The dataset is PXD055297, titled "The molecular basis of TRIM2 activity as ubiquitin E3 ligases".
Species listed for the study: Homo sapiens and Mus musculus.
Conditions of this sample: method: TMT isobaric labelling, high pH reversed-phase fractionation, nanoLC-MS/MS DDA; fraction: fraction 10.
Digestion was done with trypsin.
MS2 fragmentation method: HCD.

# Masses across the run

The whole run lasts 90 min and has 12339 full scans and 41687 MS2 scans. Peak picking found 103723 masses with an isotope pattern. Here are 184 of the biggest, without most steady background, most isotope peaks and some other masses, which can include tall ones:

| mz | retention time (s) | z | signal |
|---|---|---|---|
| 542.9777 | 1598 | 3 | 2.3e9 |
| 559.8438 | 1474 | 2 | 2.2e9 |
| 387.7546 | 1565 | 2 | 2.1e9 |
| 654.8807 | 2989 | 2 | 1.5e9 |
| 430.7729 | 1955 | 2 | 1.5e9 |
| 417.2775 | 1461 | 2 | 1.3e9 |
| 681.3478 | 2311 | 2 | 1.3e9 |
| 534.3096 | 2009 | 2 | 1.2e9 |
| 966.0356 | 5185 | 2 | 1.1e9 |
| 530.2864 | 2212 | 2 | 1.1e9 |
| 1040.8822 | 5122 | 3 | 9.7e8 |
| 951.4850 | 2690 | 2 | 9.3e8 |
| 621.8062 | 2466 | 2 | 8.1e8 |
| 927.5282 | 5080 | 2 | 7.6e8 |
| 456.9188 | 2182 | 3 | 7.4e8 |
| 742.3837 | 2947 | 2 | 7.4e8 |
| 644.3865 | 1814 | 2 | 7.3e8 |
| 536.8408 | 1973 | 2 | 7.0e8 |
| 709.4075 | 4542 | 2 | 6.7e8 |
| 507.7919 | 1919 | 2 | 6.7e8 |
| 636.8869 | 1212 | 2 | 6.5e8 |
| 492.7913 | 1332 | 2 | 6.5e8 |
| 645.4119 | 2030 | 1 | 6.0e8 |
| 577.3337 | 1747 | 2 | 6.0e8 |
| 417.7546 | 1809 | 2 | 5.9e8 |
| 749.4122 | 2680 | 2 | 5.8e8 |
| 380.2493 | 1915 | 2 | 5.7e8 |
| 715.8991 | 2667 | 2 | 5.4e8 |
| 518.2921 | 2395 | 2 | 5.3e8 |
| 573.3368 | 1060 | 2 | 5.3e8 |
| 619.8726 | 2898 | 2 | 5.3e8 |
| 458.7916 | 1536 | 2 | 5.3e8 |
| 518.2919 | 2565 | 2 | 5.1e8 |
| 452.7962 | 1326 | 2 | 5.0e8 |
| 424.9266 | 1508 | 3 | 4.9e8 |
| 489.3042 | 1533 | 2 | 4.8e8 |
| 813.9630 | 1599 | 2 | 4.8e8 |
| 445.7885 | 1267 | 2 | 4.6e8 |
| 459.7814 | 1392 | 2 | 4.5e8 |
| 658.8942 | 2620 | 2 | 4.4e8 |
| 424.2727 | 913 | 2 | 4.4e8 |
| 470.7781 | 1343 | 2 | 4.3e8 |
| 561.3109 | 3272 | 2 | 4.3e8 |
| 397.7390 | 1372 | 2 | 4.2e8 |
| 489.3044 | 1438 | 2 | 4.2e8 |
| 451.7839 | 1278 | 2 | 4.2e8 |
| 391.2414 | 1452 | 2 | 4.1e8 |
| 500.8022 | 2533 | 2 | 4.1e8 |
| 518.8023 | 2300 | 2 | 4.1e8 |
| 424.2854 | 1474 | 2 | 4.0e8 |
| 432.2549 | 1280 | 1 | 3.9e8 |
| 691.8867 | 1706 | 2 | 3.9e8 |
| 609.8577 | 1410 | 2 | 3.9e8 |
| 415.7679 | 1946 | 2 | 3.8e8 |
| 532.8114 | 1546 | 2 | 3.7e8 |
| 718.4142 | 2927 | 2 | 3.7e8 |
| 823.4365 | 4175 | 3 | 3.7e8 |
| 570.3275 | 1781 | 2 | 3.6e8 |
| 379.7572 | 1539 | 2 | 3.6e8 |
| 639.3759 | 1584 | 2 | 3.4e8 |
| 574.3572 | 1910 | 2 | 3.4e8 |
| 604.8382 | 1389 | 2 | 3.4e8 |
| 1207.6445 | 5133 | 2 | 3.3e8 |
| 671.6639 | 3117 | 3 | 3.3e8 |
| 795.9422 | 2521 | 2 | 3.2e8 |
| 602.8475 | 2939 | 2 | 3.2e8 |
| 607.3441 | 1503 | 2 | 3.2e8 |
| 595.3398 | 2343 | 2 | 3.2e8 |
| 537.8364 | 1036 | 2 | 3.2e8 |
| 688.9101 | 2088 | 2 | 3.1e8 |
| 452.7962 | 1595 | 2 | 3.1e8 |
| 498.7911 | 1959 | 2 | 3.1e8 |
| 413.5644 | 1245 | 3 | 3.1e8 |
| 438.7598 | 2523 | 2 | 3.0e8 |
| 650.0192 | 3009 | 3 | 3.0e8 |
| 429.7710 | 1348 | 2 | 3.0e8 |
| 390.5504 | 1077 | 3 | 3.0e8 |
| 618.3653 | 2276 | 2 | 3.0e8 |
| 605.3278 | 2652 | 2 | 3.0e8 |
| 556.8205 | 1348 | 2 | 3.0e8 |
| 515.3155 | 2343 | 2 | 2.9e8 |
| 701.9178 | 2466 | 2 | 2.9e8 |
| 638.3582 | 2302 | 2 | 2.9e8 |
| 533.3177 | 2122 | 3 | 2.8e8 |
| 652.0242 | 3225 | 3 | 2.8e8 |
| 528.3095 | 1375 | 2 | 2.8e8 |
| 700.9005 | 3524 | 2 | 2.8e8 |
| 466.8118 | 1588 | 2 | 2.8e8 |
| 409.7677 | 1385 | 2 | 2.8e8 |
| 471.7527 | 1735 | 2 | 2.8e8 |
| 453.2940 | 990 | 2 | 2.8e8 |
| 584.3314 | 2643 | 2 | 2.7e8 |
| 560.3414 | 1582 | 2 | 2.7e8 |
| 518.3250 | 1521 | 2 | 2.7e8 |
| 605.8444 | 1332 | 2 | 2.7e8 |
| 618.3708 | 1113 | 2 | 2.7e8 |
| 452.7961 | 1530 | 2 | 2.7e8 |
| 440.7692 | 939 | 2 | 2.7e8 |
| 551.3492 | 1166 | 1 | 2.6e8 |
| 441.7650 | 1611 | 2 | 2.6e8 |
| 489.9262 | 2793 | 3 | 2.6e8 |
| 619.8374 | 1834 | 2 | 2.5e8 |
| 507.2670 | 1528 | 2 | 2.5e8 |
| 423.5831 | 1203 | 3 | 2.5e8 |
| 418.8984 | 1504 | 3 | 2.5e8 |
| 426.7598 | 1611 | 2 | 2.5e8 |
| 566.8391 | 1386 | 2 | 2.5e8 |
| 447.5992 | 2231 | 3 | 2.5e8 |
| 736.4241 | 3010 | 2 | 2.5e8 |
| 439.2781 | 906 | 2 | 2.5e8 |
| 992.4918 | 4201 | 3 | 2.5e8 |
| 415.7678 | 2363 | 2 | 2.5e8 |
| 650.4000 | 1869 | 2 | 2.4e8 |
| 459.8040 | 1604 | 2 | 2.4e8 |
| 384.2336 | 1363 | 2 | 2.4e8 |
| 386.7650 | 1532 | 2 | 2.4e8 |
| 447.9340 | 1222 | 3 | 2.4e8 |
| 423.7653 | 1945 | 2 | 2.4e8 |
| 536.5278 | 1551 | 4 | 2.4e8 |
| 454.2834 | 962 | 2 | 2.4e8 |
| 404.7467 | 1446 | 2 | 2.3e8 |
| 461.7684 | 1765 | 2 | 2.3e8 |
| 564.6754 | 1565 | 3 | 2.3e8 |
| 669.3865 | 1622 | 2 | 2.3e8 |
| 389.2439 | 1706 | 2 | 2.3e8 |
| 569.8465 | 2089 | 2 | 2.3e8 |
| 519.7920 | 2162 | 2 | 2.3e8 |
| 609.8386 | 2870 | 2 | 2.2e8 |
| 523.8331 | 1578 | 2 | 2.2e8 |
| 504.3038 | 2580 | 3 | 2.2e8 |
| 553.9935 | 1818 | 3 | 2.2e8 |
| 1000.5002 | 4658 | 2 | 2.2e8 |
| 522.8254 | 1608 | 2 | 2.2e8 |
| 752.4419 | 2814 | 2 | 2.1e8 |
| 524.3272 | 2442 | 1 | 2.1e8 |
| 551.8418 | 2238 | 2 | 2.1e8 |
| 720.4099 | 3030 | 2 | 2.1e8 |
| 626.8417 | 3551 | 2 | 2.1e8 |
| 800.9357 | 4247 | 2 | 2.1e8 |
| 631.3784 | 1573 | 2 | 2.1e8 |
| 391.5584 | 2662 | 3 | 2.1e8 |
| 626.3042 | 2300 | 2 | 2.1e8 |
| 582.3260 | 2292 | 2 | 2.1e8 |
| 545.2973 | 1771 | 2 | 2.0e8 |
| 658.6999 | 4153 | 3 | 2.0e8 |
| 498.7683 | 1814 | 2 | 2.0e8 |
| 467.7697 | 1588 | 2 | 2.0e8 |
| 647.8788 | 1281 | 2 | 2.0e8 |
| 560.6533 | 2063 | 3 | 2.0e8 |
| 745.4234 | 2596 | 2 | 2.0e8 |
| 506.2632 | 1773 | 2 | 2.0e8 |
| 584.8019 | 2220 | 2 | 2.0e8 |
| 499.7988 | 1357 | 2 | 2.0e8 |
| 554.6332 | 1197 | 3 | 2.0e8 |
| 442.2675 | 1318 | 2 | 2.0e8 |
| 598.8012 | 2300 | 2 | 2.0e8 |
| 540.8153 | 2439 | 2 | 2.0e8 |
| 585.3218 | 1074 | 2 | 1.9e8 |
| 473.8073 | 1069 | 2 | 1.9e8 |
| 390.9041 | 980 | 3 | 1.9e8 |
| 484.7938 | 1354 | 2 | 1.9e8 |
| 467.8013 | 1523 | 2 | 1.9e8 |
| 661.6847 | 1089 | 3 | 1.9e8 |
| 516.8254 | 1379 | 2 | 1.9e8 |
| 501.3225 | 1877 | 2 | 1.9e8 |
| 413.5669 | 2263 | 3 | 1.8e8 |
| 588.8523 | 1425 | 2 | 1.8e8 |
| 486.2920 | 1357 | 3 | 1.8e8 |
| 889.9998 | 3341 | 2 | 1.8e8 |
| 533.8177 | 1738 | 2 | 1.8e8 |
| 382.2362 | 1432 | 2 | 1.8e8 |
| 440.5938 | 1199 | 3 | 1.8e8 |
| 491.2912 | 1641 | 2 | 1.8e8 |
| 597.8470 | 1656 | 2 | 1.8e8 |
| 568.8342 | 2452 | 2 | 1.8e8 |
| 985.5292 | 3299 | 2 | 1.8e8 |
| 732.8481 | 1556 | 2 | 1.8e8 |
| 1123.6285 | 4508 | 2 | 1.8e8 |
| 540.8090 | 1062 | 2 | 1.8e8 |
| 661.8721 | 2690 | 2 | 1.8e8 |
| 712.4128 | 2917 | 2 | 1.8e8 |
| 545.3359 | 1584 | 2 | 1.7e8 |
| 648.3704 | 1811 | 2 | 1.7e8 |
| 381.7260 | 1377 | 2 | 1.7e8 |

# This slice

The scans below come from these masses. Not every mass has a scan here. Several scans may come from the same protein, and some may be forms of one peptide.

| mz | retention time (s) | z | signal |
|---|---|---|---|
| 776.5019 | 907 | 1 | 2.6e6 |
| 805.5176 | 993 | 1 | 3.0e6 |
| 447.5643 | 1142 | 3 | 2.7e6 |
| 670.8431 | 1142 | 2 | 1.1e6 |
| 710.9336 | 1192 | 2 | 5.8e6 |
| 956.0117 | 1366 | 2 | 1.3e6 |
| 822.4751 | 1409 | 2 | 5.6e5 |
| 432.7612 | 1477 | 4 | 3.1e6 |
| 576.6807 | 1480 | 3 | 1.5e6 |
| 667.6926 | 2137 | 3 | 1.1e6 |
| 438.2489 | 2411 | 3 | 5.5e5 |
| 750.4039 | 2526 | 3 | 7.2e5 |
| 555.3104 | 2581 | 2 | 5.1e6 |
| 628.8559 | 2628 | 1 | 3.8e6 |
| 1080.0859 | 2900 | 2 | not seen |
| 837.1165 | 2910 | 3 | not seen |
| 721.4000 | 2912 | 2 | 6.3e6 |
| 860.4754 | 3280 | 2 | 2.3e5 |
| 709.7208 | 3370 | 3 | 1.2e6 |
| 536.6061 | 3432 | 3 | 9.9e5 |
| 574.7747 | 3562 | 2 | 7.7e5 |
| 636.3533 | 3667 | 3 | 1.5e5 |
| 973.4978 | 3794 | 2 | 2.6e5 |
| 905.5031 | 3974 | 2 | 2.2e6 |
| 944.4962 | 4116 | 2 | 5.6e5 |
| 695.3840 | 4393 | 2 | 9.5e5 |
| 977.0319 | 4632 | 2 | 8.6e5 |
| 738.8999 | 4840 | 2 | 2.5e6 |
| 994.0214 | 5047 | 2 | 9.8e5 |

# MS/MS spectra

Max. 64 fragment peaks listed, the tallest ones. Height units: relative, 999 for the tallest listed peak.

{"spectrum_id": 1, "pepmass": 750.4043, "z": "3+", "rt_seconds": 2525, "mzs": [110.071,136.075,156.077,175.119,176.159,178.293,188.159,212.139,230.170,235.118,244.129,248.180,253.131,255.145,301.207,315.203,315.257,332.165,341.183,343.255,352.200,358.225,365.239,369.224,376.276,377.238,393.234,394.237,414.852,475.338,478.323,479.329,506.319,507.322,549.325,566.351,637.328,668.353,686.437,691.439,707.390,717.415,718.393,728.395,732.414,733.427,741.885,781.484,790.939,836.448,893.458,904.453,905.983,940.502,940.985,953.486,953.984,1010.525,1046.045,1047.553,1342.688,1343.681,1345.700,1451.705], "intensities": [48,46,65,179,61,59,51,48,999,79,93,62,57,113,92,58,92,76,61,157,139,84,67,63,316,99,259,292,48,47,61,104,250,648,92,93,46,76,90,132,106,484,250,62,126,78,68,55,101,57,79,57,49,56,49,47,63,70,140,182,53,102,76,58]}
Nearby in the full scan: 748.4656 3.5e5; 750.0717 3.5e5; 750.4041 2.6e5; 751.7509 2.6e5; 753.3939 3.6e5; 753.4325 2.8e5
Peak labels: y1 (175.12) | y3 (369.22) | y6 (668.35) | y8 (836.45) | y9 (893.46) | y19(2+) (953.49) | b1 (343.26) | b14(2+) (790.94) | b17(2+) (940.50) | y2-17 (255.15) | y3-17 (352.20) | b5-17 (781.48) | a1 (315.26) | whole tag (230.17) | y19(2+) isotope (953.98)
Possible peptides:
* [+229.1629]-IVAERPGTNSTGPAPMAPPR selected as M+1 - tentative
* [+229.1629]-IVAERPGTN[+0.9840]STGPAPMAPPR - doubtful
Source protein: Transcription intermediary factor 1-beta (TRIM28, Q13263, Homo sapiens), if the peptide is right

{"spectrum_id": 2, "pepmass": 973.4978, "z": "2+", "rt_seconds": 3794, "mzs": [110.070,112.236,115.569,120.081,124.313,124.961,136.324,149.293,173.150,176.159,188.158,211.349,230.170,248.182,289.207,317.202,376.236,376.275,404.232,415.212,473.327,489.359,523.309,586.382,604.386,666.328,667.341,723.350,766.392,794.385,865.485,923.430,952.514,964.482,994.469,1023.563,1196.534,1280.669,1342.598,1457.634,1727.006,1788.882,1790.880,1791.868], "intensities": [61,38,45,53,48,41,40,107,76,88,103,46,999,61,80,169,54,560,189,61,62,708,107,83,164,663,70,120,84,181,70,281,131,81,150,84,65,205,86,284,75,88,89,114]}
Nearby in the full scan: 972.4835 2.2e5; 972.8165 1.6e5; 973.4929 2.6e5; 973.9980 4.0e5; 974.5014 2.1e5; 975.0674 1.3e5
Peak labels: y1 (376.28) | y2 (489.36) | y3 (604.39) | y7 (1023.56) | y10 (1280.67) | b1 (317.20) | b2 (404.23) | b4 (666.33) | b5 (723.35) | b6 (794.39) | b7 (923.43) | b8 (994.47) | b11 (1342.60) | b12 (1457.63) | a1 (289.21) | a2 (376.24) | a3 (523.31) | a6 (766.39) | immonium F (120.08) | whole tag (230.17)
Possible peptides:
* [+229.1629]-SSFDGAEASNFDIK[+229.1629] - confident
Source protein: Serine/threonine-protein kinase MRCK beta (Cdc42bpb, Q7TT50)

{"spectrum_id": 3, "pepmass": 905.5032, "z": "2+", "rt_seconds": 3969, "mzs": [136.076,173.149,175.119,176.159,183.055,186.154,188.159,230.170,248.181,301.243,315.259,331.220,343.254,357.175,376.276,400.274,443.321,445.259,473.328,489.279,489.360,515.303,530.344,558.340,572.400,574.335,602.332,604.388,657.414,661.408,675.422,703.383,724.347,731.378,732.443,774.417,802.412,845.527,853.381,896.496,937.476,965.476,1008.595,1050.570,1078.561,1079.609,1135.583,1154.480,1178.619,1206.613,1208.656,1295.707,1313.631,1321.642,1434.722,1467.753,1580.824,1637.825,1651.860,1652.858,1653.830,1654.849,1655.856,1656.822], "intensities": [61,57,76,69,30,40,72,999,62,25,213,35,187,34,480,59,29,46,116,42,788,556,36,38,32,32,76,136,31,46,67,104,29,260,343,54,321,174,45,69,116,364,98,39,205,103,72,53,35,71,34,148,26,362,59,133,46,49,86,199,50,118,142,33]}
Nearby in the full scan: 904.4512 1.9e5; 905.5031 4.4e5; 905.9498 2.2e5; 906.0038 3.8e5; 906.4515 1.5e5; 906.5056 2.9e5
Peak labels: y1 (376.28) | y2 (489.36) | y3 (604.39) | y4 (675.42) | y5 (732.44) | y6 (845.53) | y7 (1008.60) | y9 (1208.66) | y10 (1295.71) | y12 (1467.75) | b1 (343.25) | b2 (400.27) | b3 (515.30) | b4 (602.33) | b5 (731.38) | b6 (802.41) | b7 (965.48) | b8 (1078.56) | b9 (1135.58) | b10 (1206.61) | b11 (1321.64) | b12 (1434.72) | y4-18 (657.41) | a1 (315.26) | a4 (574.34) | a5 (703.38) | a6 (774.42) | a7 (937.48) | a8 (1050.57) | a10 (1178.62) | precursor-18(2+) (896.50) | internal-IGAD (357.18) | immonium Y (136.08) | whole tag (230.17)
Possible peptides:
* [+229.1629]-IGDSEAYIGADIK[+229.1629] - confident
Source protein: Cell division cycle protein 16 homolog (Cdc16, Q8R349)

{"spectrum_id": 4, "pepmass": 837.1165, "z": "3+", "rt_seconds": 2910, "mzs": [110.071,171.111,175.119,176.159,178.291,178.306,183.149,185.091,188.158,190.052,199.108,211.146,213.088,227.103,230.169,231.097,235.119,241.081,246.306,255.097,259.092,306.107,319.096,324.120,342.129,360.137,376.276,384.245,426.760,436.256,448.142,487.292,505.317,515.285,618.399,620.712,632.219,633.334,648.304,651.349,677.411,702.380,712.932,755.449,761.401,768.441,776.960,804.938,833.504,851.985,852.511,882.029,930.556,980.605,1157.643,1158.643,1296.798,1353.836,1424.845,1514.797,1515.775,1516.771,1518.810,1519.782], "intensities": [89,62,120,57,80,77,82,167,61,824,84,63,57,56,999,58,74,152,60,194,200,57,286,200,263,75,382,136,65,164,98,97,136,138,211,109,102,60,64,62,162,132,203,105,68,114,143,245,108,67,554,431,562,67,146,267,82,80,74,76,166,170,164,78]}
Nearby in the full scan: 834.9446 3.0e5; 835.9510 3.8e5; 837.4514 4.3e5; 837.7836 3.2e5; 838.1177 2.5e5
Peak labels: y1 (376.28) | y2 (505.32) | y3 (618.40) | y5 (852.51) | y5(2+) (426.76) | y7 (1296.80) | y8(2+) (677.41) | y9 (1424.85) | y9(2+) (712.93) | y10(2+) (776.96) | y11(2+) (833.50) | y12(2+) (882.03) | y13(2+) (930.56) | b1 (190.05) | b2 (319.10) | b3 (448.14) | y10-17(2+) (768.44) | b2-64 (255.10) | b5-18 (632.22) | internal-TP-28 (171.11) | internal-TP (199.11) | internal-ET-18 (213.09) | internal-ET (231.10) | internal-PH (235.12) | internal-EE-18 (241.08) | internal-EE (259.09) | internal-EET-18 (342.13) | internal-EET (360.14) | internal-PPLQ (436.26) | immonium H (110.07) | whole tag (230.17)
Possible peptides:
* [+42.0106]-M[+15.9949]EETTPPLQAGSK[+229.1629]PHLEK[+229.1629] - confident
Source protein: Tubulin polyglutamylase complex subunit 2 (Tpgs2, Q66JT5)

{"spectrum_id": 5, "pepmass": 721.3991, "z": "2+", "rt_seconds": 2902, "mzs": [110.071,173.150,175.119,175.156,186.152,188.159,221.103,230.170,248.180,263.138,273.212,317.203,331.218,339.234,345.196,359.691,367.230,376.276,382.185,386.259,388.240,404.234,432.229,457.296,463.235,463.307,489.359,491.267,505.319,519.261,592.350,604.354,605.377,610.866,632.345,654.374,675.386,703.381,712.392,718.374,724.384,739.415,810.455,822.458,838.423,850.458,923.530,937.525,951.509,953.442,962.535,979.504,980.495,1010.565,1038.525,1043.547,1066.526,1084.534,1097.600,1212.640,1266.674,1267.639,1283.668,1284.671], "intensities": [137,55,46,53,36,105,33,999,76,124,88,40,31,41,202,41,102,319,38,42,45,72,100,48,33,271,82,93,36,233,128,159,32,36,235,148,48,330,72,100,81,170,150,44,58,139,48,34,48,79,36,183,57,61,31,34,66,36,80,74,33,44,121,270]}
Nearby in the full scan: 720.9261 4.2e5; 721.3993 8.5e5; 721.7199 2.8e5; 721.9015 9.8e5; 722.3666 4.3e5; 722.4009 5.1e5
Peak labels: y1 (376.28) | y2 (463.31) | y3 (592.35) | y4 (739.42) | y5 (810.46) | y6 (923.53) | y7 (1010.57) | y8 (1097.60) | b1 (345.20) | b2 (432.23) | b3 (519.26) | b4 (632.35) | b5 (703.38) | b8 (1066.53) | a1 (317.20) | a2 (404.23) | a3 (491.27) | a5 (675.39) | a8 (1038.53) | precursor-18(2+) (712.39) | whole tag (230.17)
Possible peptides:
* [+229.1629]-DSSLAFESK[+229.1629] - confident
Source protein: Serine/threonine-protein kinase MRCK beta (Cdc42bpb, Q7TT50)

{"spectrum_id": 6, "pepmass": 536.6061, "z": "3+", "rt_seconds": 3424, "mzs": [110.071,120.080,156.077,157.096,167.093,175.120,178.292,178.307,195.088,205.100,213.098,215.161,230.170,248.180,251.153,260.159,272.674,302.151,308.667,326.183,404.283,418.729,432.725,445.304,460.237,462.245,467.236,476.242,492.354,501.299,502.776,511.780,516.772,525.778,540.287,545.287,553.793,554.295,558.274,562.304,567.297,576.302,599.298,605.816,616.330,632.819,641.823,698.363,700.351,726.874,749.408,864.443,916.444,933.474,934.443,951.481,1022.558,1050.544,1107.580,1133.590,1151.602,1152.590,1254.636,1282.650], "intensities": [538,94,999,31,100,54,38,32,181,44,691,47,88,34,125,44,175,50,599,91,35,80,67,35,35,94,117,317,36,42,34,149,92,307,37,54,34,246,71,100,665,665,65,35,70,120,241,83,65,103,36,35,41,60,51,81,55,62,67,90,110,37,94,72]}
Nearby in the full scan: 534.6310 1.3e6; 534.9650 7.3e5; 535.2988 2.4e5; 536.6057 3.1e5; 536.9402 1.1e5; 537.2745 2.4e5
Peak labels: y1 (156.08) | y2 (213.10) | y3 (326.18) | y5 (558.27) | b2 (501.30) | b2(2+) (251.15) | b3 (616.33) | b3(2+) (308.67) | b5 (864.44) | b5(2+) (432.73) | b6 (951.48) | b6(2+) (476.24) | b7 (1050.54) | b7(2+) (525.78) | b8 (1151.60) | b8(2+) (576.30) | b9 (1282.65) | b9(2+) (641.82) | b10(2+) (698.36) | b11(2+) (726.87) | y2-18 (195.09) | b3-17 (599.30) | b4-17 (700.35) | b6-18 (933.47) | b6-17 (934.44) | b6-18(2+) (467.24) | b7-18(2+) (516.77) | b8-18 (1133.59) | b8-18(2+) (567.30) | b9-18(2+) (632.82) | a9 (1254.64) | immonium H (110.07) | immonium F (120.08) | whole tag (230.17)
Possible peptides:
* [+229.1629]-RDDTFSVTMLGH - confident
Source protein: Cell division cycle protein 16 homolog (Cdc16, Q8R349)

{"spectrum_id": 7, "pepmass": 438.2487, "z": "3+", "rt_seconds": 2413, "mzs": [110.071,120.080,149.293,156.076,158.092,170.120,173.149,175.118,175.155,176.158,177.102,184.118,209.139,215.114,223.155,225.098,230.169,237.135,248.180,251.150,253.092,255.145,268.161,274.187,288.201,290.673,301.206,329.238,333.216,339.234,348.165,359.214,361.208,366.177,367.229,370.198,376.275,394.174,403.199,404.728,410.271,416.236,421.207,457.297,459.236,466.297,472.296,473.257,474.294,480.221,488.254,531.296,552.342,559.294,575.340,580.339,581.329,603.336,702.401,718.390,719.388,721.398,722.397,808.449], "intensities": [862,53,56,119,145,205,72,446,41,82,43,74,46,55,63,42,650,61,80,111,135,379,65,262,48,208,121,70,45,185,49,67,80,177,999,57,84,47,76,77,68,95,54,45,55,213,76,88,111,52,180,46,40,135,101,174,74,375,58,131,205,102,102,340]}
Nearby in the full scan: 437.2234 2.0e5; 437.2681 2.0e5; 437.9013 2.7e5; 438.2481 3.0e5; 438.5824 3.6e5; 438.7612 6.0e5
Peak labels: y2 (255.15) | b1 (367.23) | b1(2+) (184.12) | b2 (466.30) | b3 (580.34) | b3(2+) (290.67) | b5 (808.45) | b5(2+) (404.73) | b6(2+) (473.26) | y2-18 (237.14) | a1 (339.23) | a3 (552.34) | internal-IDH (366.18) | internal-NIDH (480.22) | immonium H (110.07) | whole tag (230.17)
Possible peptides:
* [+229.1629]-HVNIDHLHV - confident
Source protein: Eukaryotic translation initiation factor 3 subunit H (Eif3h, Q91WK2)

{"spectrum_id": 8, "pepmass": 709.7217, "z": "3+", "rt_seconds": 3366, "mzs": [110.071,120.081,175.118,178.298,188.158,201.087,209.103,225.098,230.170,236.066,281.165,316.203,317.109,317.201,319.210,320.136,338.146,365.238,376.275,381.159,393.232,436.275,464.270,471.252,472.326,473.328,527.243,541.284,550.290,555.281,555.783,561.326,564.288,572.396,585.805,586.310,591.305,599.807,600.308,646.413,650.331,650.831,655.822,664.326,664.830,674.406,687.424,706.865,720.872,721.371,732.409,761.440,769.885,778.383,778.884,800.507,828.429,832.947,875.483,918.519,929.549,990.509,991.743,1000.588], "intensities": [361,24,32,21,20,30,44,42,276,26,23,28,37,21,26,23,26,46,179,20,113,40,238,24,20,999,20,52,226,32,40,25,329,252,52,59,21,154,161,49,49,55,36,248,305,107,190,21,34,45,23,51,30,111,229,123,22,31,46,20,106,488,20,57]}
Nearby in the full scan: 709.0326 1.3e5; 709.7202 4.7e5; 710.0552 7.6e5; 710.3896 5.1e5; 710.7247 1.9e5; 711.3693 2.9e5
Peak labels: y1 (376.28) | y2 (473.33) | y3 (572.40) | y4 (687.42) | y5 (800.51) | y6 (929.55) | y7 (1000.59) | b1 (393.23) | b2 (464.27) | b3 (561.33) | b4 (674.41) | b5 (761.44) | b7 (875.48) | b8 (990.51) | b9(2+) (564.29) | b10(2+) (599.81) | b11(2+) (664.33) | b12(2+) (720.87) | b13(2+) (778.38) | b9-18(2+) (555.28) | a1 (365.24) | a2 (436.28) | a4 (646.41) | internal-AE (201.09) | internal-HA (209.10) | internal-SGGD (317.11) | internal-HAE-18 (320.14) | internal-HAE (338.15) | internal-PISGGD (527.24) | immonium H (110.07) | whole tag (230.17) | b9-18(2+) isotope (555.78) | b10(2+) isotope (600.31) | b11(2+) isotope (664.83) | b12(2+) isotope (721.37)
Possible peptides:
* [+229.1629]-YAPISGGDHAEIDVPK[+229.1629] - confident
Source protein: Tenascin (Tnc, Q80YX1)

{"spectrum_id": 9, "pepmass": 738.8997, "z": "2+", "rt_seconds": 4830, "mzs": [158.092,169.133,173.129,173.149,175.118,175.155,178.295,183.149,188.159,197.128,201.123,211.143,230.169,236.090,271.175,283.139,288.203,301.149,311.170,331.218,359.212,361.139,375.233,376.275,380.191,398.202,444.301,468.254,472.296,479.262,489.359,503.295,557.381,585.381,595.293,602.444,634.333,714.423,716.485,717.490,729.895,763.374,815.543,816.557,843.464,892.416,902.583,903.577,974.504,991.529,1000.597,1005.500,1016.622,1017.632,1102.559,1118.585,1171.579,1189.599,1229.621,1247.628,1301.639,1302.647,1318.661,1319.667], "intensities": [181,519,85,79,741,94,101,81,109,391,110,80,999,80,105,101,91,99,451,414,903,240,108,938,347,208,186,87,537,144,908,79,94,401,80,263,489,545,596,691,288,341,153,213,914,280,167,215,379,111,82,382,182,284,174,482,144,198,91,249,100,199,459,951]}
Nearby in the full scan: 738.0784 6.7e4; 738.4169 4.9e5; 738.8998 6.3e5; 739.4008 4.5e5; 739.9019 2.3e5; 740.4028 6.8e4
Peak labels: y1 (175.12) | y2 (288.20) | y3 (375.23) | y4 (503.30) | y5 (634.33) | y6 (763.37) | y7 (892.42) | y8 (1005.50) | y9 (1118.59) | b1 (359.21) | b2 (472.30) | b3 (585.38) | b4 (714.42) | b5 (843.46) | b6 (974.50) | b7 (1102.56) | b8 (1189.60) | y1-17 (158.09) | y2-17 (271.18) | b8-18 (1171.58) | a1 (331.22) | a2 (444.30) | a3 (557.38) | precursor-18(2+) (729.90) | internal-SL-28 (173.13) | internal-SL (201.12) | whole tag (230.17)
Possible peptides:
* [+229.1629]-ELLEEMQSLR - confident
Source protein: Serine/threonine-protein kinase MRCK beta (Cdc42bpb, Q7TT50)

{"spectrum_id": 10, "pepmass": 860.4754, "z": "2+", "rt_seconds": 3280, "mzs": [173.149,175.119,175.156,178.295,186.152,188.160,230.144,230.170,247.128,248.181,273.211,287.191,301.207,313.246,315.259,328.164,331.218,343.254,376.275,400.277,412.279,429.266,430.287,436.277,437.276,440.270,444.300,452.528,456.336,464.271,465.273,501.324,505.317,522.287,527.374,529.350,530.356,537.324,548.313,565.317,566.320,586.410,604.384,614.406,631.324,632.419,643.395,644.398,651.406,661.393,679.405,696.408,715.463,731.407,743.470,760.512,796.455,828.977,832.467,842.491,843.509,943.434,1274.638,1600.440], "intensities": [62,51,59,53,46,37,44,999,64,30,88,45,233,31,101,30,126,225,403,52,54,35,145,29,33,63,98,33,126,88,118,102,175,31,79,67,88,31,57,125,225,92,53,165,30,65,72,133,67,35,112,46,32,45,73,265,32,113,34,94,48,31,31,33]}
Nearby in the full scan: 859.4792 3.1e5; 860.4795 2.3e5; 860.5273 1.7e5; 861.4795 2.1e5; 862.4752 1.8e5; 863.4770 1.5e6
Peak labels: y1 (175.12) | y3 (444.30) | y4 (501.32) | y5 (614.41) | y6 (715.46) | y9(2+) (565.32) | b1 (331.22) | whole tag (230.17)
Possible peptides:
* [+229.1629]-TMEWVQ[+0.9840]TIGLRR - tentative
* [+229.1629]-TMEWVQTIGLRR selected as M+1 - doubtful
Source protein: Serine/threonine-protein kinase MRCK beta (Cdc42bpb, Q7TT50), if the peptide is right

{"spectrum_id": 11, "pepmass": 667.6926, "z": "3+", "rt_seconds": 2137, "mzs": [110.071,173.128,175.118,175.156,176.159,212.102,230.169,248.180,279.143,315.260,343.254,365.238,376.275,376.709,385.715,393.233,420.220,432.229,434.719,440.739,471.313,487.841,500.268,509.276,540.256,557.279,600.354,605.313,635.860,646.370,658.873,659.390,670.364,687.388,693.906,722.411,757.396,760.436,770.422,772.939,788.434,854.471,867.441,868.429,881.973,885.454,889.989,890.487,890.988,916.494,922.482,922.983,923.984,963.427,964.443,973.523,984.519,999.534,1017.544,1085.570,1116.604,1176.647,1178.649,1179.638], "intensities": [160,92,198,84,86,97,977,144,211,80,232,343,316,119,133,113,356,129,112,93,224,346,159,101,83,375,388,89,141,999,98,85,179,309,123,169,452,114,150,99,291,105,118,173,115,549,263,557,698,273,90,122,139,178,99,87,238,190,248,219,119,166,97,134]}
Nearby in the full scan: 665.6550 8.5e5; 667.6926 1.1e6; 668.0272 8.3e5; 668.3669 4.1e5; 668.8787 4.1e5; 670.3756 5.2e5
Peak labels: y1 (175.12) | y4 (420.22) | y5 (557.28) | y5(2+) (279.14) | y6 (670.36) | y7 (757.40) | y8 (885.45) | y9 (984.52) | y10 (1085.57) | b1 (343.25) | b2 (471.31) | b3 (600.35) | b4 (687.39) | b5 (788.43) | b6 (916.49) | b7 (1017.54) | b8 (1116.60) | y5-17 (540.26) | y8-18 (867.44) | y8-17 (868.43) | y8-17(2+) (434.72) | b5-18 (770.42) | b7-18 (999.53) | a1 (315.26) | a4 (659.39) | a5 (760.44) | immonium H (110.07) | whole tag (230.17)
Possible peptides:
* [+229.1629]-LQESTQTVQSLHGSTR - confident
Source protein: Serine/threonine-protein kinase MRCK beta (Cdc42bpb, Q7TT50)

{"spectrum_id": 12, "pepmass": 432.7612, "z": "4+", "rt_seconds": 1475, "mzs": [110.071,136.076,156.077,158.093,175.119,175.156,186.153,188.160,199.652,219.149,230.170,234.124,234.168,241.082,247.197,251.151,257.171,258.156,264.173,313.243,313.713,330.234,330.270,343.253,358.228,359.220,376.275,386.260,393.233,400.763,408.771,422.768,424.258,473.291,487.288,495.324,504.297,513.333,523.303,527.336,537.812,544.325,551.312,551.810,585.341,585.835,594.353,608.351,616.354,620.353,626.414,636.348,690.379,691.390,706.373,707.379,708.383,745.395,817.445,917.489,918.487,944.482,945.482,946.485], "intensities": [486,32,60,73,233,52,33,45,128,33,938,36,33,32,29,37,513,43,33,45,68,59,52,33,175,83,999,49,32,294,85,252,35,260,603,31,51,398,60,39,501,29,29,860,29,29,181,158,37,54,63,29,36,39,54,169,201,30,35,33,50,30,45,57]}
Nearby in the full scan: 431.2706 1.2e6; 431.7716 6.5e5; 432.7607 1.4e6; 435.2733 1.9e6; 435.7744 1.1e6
Peak labels: y1 (376.28) | y2 (513.33) | y2(2+) (257.17) | y3 (626.41) | y3(2+) (313.71) | b1 (358.23) | b3(2+) (422.77) | b4(2+) (487.29) | b5(2+) (551.81) | b6(2+) (608.35) | y2-18 (495.32) | a1 (330.23) | internal-LH (251.15) | internal-EK[+229.1629]EE (745.40) | immonium H (110.07) | whole tag (230.17)
Possible peptides:
* [+229.1629]-QEK[+229.1629]EELHK[+229.1629] - confident
Source protein: Serine/threonine-protein kinase MRCK beta (Cdc42bpb, Q7TT50)

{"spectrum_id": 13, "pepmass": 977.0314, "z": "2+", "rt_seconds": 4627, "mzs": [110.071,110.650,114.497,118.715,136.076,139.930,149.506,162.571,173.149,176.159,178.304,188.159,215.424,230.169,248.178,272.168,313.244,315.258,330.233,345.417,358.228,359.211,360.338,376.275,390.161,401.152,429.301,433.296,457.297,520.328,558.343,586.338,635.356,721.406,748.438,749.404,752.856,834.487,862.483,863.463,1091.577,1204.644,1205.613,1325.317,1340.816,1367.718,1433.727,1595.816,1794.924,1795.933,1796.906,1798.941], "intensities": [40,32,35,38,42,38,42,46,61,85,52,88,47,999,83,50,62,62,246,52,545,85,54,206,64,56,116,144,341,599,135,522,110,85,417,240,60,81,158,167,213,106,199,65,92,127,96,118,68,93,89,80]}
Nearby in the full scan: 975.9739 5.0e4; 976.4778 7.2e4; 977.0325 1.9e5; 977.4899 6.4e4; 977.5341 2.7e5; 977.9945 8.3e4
Peak labels: y1 (376.28) | y2 (433.30) | y3 (520.33) | y4 (635.36) | y5 (748.44) | y6 (863.46) | y8 (1091.58) | y10 (1367.72) | y12 (1595.82) | b1 (358.23) | b2 (457.30) | b3 (586.34) | b4 (749.40) | b5 (862.48) | b8 (1205.61) | b10 (1433.73) | a1 (330.23) | a2 (429.30) | a3 (558.34) | a4 (721.41) | a5 (834.49) | immonium Y (136.08) | whole tag (230.17)
Possible peptides:
* [+229.1629]-QVEYLDLDLDSGK[+229.1629] - confident
Source protein: GRB2-associated-binding protein 1 (Gab1, Q9QYY0)

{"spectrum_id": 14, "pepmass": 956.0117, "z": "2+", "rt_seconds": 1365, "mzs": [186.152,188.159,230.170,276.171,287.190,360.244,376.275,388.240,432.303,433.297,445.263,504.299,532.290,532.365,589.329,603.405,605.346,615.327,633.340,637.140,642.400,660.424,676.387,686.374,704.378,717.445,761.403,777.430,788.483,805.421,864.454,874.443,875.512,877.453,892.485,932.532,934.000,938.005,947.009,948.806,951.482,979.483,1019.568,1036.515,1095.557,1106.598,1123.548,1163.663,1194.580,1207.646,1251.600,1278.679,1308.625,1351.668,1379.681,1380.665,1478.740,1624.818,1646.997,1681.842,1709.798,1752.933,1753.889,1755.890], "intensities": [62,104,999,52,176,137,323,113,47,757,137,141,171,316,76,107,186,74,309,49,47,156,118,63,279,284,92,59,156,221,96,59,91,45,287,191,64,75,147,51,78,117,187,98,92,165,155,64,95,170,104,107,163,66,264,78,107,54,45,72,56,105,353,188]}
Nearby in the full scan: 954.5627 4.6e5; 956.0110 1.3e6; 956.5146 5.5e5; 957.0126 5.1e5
Peak labels: y1 (376.28) | y2 (433.30) | y3 (532.37) | y4 (603.41) | y5 (660.42) | y6 (717.45) | y7 (788.48) | y8 (875.51) | y9 (932.53) | y10 (1019.57) | y11 (1106.60) | y12 (1207.65) | y13 (1278.68) | y17 (1624.82) | b1 (287.19) | b2 (388.24) | b3 (445.26) | b4 (532.29) | b5 (633.34) | b6 (704.38) | b7 (805.42) | b9 (979.48) | b10 (1036.52) | b11 (1123.55) | b12 (1194.58) | b13 (1251.60) | b14 (1308.63) | b16 (1478.74) | b5-18 (615.33) | b6-18 (686.37) | b8-18 (874.44) | a2 (360.24) | a4 (504.30) | a5 (605.35) | a6 (676.39) | a7 (777.43) | precursor-18(2+) (947.01) | whole tag (230.17)
Possible peptides:
* [+229.1629]-GTGSTATSSGSAGGAVGK[+229.1629] - confident
Source protein: Eukaryotic translation initiation factor 3 subunit H (Eif3h, Q91WK2)

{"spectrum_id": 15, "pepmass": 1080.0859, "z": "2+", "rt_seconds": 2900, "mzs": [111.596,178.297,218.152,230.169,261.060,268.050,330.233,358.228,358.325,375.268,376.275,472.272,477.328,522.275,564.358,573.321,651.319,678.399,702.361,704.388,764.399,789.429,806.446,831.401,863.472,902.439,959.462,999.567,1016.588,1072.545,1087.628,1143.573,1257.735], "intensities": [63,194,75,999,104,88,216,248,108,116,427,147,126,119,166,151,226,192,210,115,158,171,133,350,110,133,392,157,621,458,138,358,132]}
Peak labels: y1 (376.28) | y2 (477.33) | y3 (564.36) | y4 (678.40) | y5 (806.45) | y7 (1016.59) | y8 (1087.63) | y10 (1257.74) | b1 (358.23) | b2 (472.27) | b3 (573.32) | b4 (702.36) | b5 (831.40) | b6 (902.44) | b7 (959.46) | b8 (1072.55) | b9 (1143.57) | y5-17 (789.43) | y7-17 (999.57) | a1 (330.23) | whole tag (230.17)
Possible peptides:
* [+229.1629]-QNTEEAGLAPLQNSTK[+229.1629] - confident
Source protein: Cell division cycle protein 16 homolog (Cdc16, Q8R349)

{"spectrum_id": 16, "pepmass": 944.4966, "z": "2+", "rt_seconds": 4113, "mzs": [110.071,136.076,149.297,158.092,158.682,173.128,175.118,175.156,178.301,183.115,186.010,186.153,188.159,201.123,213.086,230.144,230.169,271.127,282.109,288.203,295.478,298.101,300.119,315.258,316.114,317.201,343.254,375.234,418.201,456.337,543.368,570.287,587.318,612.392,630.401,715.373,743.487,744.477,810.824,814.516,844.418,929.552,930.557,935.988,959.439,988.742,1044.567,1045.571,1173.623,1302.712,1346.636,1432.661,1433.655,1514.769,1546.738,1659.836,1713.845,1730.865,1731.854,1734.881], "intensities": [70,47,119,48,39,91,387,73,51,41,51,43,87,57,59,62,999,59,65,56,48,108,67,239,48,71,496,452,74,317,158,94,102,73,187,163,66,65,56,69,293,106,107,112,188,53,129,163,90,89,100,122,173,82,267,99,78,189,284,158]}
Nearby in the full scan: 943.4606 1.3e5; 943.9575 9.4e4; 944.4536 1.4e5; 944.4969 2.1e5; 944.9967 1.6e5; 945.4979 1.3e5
Peak labels: y1 (175.12) | y2 (288.20) | y3 (375.23) | y5 (587.32) | y6 (715.37) | y7 (844.42) | y8 (959.44) | y13 (1432.66) | b1 (343.25) | b2 (456.34) | b3 (543.37) | b4 (630.40) | b5 (743.49) | b6 (814.52) | b7 (929.55) | b8 (1044.57) | b9 (1173.62) | b14 (1713.85) | y1-17 (158.09) | y5-17 (570.29) | b4-18 (612.39) | a1 (315.26) | precursor-17(2+) (935.99) | internal-LS-28 (173.13) | internal-LS (201.12) | internal-PD (213.09) | internal-PDS-18 (282.11) | internal-PDS (300.12) | whole tag (230.17) | b7 isotope (930.56) | b8 isotope (1045.57) | y13 isotope (1433.66)
Possible peptides:
* [+229.1629]-LLSSIADDEQPDSIR - confident
Source protein: tRNA-specific adenosine deaminase 1 (Adat1, Q9JHI2)

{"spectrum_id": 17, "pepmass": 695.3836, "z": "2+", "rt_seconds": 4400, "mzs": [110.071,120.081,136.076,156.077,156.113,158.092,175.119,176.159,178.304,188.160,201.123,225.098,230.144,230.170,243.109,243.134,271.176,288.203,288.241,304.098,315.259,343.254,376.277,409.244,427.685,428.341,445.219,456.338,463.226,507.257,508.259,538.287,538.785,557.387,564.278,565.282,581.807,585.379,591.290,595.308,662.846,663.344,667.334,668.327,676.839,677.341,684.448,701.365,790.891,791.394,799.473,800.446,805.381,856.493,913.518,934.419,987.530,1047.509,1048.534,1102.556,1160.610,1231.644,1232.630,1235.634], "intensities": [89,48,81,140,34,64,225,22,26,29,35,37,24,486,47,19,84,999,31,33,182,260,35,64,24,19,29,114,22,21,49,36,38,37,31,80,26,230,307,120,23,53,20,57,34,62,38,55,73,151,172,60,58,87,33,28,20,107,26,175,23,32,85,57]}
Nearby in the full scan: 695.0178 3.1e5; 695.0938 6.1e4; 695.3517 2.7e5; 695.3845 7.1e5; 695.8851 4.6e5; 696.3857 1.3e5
Peak labels: y1 (175.12) | y2 (288.20) | y5 (591.29) | y7 (805.38) | y8 (934.42) | y9 (1047.51) | b1 (343.25) | b2 (456.34) | b3 (585.38) | b4 (684.45) | b5 (799.47) | b6 (856.49) | b7 (987.53) | b8 (1102.56) | y1-17 (158.09) | y2-17 (271.18) | a1 (315.26) | a2 (428.34) | a3 (557.39) | internal-IE (243.13) | internal-DGM (304.10) | whole tag (230.17)
Possible peptides:
* [+229.1629]-IIEVDGMDLR - confident
Source protein: Multiple PDZ domain protein (Mpdz, Q8VBX6)

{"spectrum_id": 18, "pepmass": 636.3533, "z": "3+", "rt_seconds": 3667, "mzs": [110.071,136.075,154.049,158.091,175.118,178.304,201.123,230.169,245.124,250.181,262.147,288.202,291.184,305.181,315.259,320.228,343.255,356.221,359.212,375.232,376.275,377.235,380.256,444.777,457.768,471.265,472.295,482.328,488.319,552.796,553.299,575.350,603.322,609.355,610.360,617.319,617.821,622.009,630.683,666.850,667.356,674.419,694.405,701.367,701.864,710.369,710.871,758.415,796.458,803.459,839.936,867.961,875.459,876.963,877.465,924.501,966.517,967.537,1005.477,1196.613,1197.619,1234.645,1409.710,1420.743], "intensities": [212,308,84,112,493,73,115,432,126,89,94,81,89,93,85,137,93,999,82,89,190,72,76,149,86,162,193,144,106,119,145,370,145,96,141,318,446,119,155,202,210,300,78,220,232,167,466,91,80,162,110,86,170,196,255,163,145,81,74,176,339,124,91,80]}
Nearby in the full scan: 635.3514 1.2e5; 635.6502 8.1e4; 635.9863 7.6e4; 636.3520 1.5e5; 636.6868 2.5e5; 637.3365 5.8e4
Peak labels: y1 (175.12) | y2 (262.15) | y3 (375.23) | y4 (488.32) | y5 (575.35) | y6 (674.42) | y7 (803.46) | y8 (966.52) | y10 (1196.61) | b1 (343.26) | b2(2+) (250.18) | b4(2+) (356.22) | b6(2+) (471.27) | b7(2+) (552.80) | b8(2+) (617.32) | b9(2+) (666.85) | b10(2+) (710.37) | y1-17 (158.09) | y2-17 (245.12) | b2-17 (482.33) | b4-17 (694.41) | b6-17 (924.50) | b10-18(2+) (701.37) | a1 (315.26) | precursor-17(3+) (630.68) | internal-SL (201.12) | immonium Y (136.08) | whole tag (230.17) | b7(2+) isotope (553.30) | b8(2+) isotope (617.82) | b9(2+) isotope (667.36) | b10-18(2+) isotope (701.86)
Possible peptides:
* [+229.1629]-LRPDTEYEVSLISR - confident
Source protein: Tenascin (Tnc, Q80YX1)

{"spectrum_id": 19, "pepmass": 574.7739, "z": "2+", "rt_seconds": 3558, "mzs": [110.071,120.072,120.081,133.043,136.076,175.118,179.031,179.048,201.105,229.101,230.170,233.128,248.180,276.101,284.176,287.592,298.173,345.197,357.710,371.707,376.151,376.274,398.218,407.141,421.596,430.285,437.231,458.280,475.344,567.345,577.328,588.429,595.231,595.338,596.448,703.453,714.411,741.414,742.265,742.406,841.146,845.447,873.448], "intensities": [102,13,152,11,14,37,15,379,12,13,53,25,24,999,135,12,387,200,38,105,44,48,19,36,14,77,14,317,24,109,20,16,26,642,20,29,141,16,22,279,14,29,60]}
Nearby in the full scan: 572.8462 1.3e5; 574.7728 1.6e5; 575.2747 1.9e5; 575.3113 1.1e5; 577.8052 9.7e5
Peak labels: y1 (179.05) | y2 (276.10) | y3 (407.14) | b1 (345.20) | b2 (458.28) | b3 (595.34) | b4 (742.41) | b4(2+) (371.71) | b5 (873.45) | b5(2+) (437.23) | b3-18 (577.33) | a2 (430.29) | a3 (567.35) | a4 (714.41) | a5 (845.45) | internal-MP-28 (201.11) | internal-MP (229.10) | internal-IHF (398.22) | immonium H (110.07) | immonium F (120.08) | immonium C(cam) (133.04) | whole tag (230.17)
Possible peptides:
* [+229.1629]-DIHFMPC[+57.0215] - confident
Source protein: Eukaryotic peptide chain release factor GTP-binding subunit ERF3A (Gspt1, Q8R050) (or a close relative)

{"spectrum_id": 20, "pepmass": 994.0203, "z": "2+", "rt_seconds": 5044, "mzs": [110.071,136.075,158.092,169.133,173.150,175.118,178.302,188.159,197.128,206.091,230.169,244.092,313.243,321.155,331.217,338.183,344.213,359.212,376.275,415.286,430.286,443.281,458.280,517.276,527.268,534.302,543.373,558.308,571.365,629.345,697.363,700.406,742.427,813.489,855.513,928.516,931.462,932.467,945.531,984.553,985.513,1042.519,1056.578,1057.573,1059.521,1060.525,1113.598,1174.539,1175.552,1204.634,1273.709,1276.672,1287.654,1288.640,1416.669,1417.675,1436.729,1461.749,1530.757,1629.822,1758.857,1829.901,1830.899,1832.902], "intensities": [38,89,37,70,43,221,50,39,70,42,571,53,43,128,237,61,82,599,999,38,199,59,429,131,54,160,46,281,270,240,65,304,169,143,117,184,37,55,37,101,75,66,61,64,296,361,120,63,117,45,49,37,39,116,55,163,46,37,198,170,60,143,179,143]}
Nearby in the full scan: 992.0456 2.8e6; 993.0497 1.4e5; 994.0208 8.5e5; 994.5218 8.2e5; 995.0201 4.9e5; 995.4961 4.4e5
Peak labels: y1 (175.12) | y2 (338.18) | y4 (534.30) | y5 (697.36) | y7 (931.46) | y8 (1059.52) | y9 (1174.54) | y11 (1416.67) | b1 (359.21) | b2 (458.28) | b3 (571.37) | b4 (700.41) | b5 (813.49) | b6 (928.52) | b7 (1056.58) | y1-17 (158.09) | y2-17 (321.16) | y4-17 (517.28) | a1 (331.22) | a2 (430.29) | a3 (543.37) | precursor-17(2+) (985.51) | internal-PV-28 (169.13) | internal-PV (197.13) | internal-DQ (244.09) | immonium Y (136.08) | whole tag (230.17) | b7 isotope (1057.57) | y8 isotope (1060.53)
Possible peptides:
* [+229.1629]-EVIEIDQFSYPVYR - confident
Source protein: RCC1 and BTB domain-containing protein 1 (Rcbtb1, Q6NXM2)

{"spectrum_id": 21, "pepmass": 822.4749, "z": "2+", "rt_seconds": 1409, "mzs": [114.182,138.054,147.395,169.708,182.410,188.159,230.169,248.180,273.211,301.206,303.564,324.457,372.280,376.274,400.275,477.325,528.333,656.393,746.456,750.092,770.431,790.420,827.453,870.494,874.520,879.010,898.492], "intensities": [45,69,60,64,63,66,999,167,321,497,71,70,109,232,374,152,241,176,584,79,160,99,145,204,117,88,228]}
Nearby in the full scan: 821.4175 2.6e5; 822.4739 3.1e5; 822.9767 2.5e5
Peak labels: y1 (376.27) | y2 (477.33) | y5 (746.46) | y7 (874.52) | b1 (301.21) | b2 (400.28) | b3 (528.33) | b4 (656.39) | b5 (770.43) | b6 (827.45) | b7 (898.49) | a1 (273.21) | a2 (372.28) | a7 (870.49) | whole tag (230.17)
Possible peptides:
* [+229.1629]-AVQQNGAPATTK[+229.1629] - confident
Source protein: Very long chain fatty acid elongase 1 (Elovl1, Q9JLJ5)

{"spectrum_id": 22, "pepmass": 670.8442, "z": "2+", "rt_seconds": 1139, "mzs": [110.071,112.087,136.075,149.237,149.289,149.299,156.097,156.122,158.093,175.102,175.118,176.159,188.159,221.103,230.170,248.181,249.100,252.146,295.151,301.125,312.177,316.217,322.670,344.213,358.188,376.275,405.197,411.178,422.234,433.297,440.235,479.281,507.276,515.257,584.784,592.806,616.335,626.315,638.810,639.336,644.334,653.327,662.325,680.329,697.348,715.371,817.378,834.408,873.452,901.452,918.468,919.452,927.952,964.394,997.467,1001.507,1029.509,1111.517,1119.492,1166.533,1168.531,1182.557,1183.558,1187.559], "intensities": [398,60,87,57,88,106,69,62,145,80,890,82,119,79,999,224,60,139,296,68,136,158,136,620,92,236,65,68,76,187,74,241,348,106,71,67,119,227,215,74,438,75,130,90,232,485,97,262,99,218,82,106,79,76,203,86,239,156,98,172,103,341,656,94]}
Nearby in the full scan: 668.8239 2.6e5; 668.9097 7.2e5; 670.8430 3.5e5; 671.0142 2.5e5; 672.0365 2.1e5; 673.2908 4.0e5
Peak labels: y1 (175.12) | y2 (312.18) | y3 (440.24) | y4 (626.32) | y5 (697.35) | y6 (834.41) | y7 (997.47) | b1 (344.21) | b2 (507.28) | b3 (644.33) | b4 (715.37) | b4(2+) (358.19) | b5 (901.45) | b6 (1029.51) | b6(2+) (515.26) | y1-17 (158.09) | y2-17 (295.15) | y5-17 (680.33) | y6-17 (817.38) | a1 (316.22) | a2 (479.28) | a3 (616.34) | a5 (873.45) | a6 (1001.51) | precursor-17(2+) (662.33) | immonium H (110.07) | immonium R-17 (112.09) | immonium Y (136.08) | whole tag (230.17)
Possible peptides:
* [+229.1629]-NYHAWQHR - confident
Source protein: Protein farnesyltransferase/geranylgeranyltransferase type-1 subunit alpha (Fnta, Q61239)

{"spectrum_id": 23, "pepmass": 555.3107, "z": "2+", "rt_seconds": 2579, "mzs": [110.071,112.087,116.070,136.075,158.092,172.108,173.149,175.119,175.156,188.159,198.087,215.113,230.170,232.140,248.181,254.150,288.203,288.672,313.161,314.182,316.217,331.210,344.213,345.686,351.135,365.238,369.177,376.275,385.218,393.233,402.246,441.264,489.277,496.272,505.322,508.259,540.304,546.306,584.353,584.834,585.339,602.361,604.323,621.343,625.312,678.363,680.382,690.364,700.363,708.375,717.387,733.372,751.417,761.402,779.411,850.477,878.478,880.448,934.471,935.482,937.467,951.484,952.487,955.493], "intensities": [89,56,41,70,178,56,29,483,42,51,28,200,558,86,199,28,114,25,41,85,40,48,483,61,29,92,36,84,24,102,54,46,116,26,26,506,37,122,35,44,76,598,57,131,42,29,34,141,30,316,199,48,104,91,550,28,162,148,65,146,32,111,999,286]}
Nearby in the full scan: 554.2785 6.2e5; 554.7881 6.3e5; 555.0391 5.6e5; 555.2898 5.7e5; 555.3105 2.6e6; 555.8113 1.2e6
Peak labels: y1 (175.12) | y2 (288.20) | y3 (402.25) | y4 (489.28) | y5 (602.36) | y6 (717.39) | b1 (393.23) | b2 (508.26) | b3 (621.34) | b4 (708.38) | y1-17 (158.09) | y3-17 (385.22) | y5-18 (584.35) | y5-17 (585.34) | y6-17 (700.36) | b4-18 (690.36) | a1 (365.24) | a4 (680.38) | precursor-18(2+) (546.31) | immonium R-17 (112.09) | immonium Y (136.08) | whole tag (230.17)
Possible peptides:
* [+229.1629]-YDLSNLR - confident
Source protein: F-box only protein 15 (Fbxo15, Q9QZN0)

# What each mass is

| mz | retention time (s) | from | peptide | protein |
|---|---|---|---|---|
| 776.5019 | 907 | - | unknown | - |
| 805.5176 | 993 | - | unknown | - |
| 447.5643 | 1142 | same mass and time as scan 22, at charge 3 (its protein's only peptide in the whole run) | [+229.1629]-NYHAWQHR | Fnta (rests on one peptide) |
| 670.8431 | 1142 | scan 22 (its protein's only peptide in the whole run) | [+229.1629]-NYHAWQHR | Fnta (rests on one peptide) |
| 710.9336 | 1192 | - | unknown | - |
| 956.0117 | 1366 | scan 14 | [+229.1629]-GTGSTATSSGSAGGAVGK[+229.1629] | Eif3h |
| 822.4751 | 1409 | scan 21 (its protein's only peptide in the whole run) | [+229.1629]-AVQQNGAPATTK[+229.1629] | Elovl1 (rests on one peptide) |
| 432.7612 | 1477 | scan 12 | [+229.1629]-QEK[+229.1629]EELHK[+229.1629] | Cdc42bpb |
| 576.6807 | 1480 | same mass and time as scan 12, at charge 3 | [+229.1629]-QEK[+229.1629]EELHK[+229.1629] | Cdc42bpb |
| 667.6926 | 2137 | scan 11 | [+229.1629]-LQESTQTVQSLHGSTR | Cdc42bpb |
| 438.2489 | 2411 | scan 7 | [+229.1629]-HVNIDHLHV | Eif3h |
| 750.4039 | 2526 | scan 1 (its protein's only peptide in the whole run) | [+229.1629]-IVAERPGTNSTGPAPMAPPR selected as M+1 (only a guess) | TRIM28, if the peptide is right (rests on one peptide) |
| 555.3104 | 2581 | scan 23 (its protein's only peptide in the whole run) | [+229.1629]-YDLSNLR | Fbxo15 (rests on one peptide) |
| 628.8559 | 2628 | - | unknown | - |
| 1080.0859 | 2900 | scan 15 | [+229.1629]-QNTEEAGLAPLQNSTK[+229.1629] | Cdc16 |
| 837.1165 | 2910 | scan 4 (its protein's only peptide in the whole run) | [+42.0106]-M[+15.9949]EETTPPLQAGSK[+229.1629]PHLEK[+229.1629] | Tpgs2 (rests on one peptide) |
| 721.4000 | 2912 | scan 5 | [+229.1629]-DSSLAFESK[+229.1629] | Cdc42bpb |
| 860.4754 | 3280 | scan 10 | [+229.1629]-TMEWVQ[+0.9840]TIGLRR (only a guess) | Cdc42bpb, if the peptide is right |
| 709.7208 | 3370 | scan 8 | [+229.1629]-YAPISGGDHAEIDVPK[+229.1629] | Tnc |
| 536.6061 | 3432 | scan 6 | [+229.1629]-RDDTFSVTMLGH | Cdc16 |
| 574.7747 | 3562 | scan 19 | [+229.1629]-DIHFMPC[+57.0215] | Gspt1 (or a close relative) |
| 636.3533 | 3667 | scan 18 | [+229.1629]-LRPDTEYEVSLISR | Tnc |
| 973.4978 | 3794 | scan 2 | [+229.1629]-SSFDGAEASNFDIK[+229.1629] | Cdc42bpb |
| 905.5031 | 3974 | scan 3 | [+229.1629]-IGDSEAYIGADIK[+229.1629] | Cdc16 |
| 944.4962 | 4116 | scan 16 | [+229.1629]-LLSSIADDEQPDSIR | Adat1 |
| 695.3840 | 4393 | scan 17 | [+229.1629]-IIEVDGMDLR | Mpdz |
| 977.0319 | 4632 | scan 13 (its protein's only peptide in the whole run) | [+229.1629]-QVEYLDLDLDSGK[+229.1629] | Gab1 (rests on one peptide) |
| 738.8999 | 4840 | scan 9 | [+229.1629]-ELLEEMQSLR | Cdc42bpb |
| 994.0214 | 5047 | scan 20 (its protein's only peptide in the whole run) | [+229.1629]-EVIEIDQFSYPVYR | Rcbtb1 (rests on one peptide) |

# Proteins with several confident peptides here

- Scans 2, 5, 9, 11 and 12: 5 peptides of Serine/threonine-protein kinase MRCK beta (Cdc42bpb, Q7TT50). These scans cover residues 461-476, 540-547, 902-910, 920-929 and 1310-1323 of its 1713 residues. Scan 10 may belong here too.
- Scans 3, 6 and 15: 3 peptides of Cell division cycle protein 16 homolog (Cdc16, Q8R349). These scans cover residues 510-521, 527-539 and 573-588 of its 620 residues.
- Scans 7 and 14: 2 peptides of Eukaryotic translation initiation factor 3 subunit H (Eif3h, Q91WK2). These scans cover residues 7-24 and 109-117 of its 352 residues.
- Scans 8 and 18: 2 peptides of Tenascin (Tnc, Q80YX1). These scans cover residues 863-876 and 927-942 of its 2110 residues.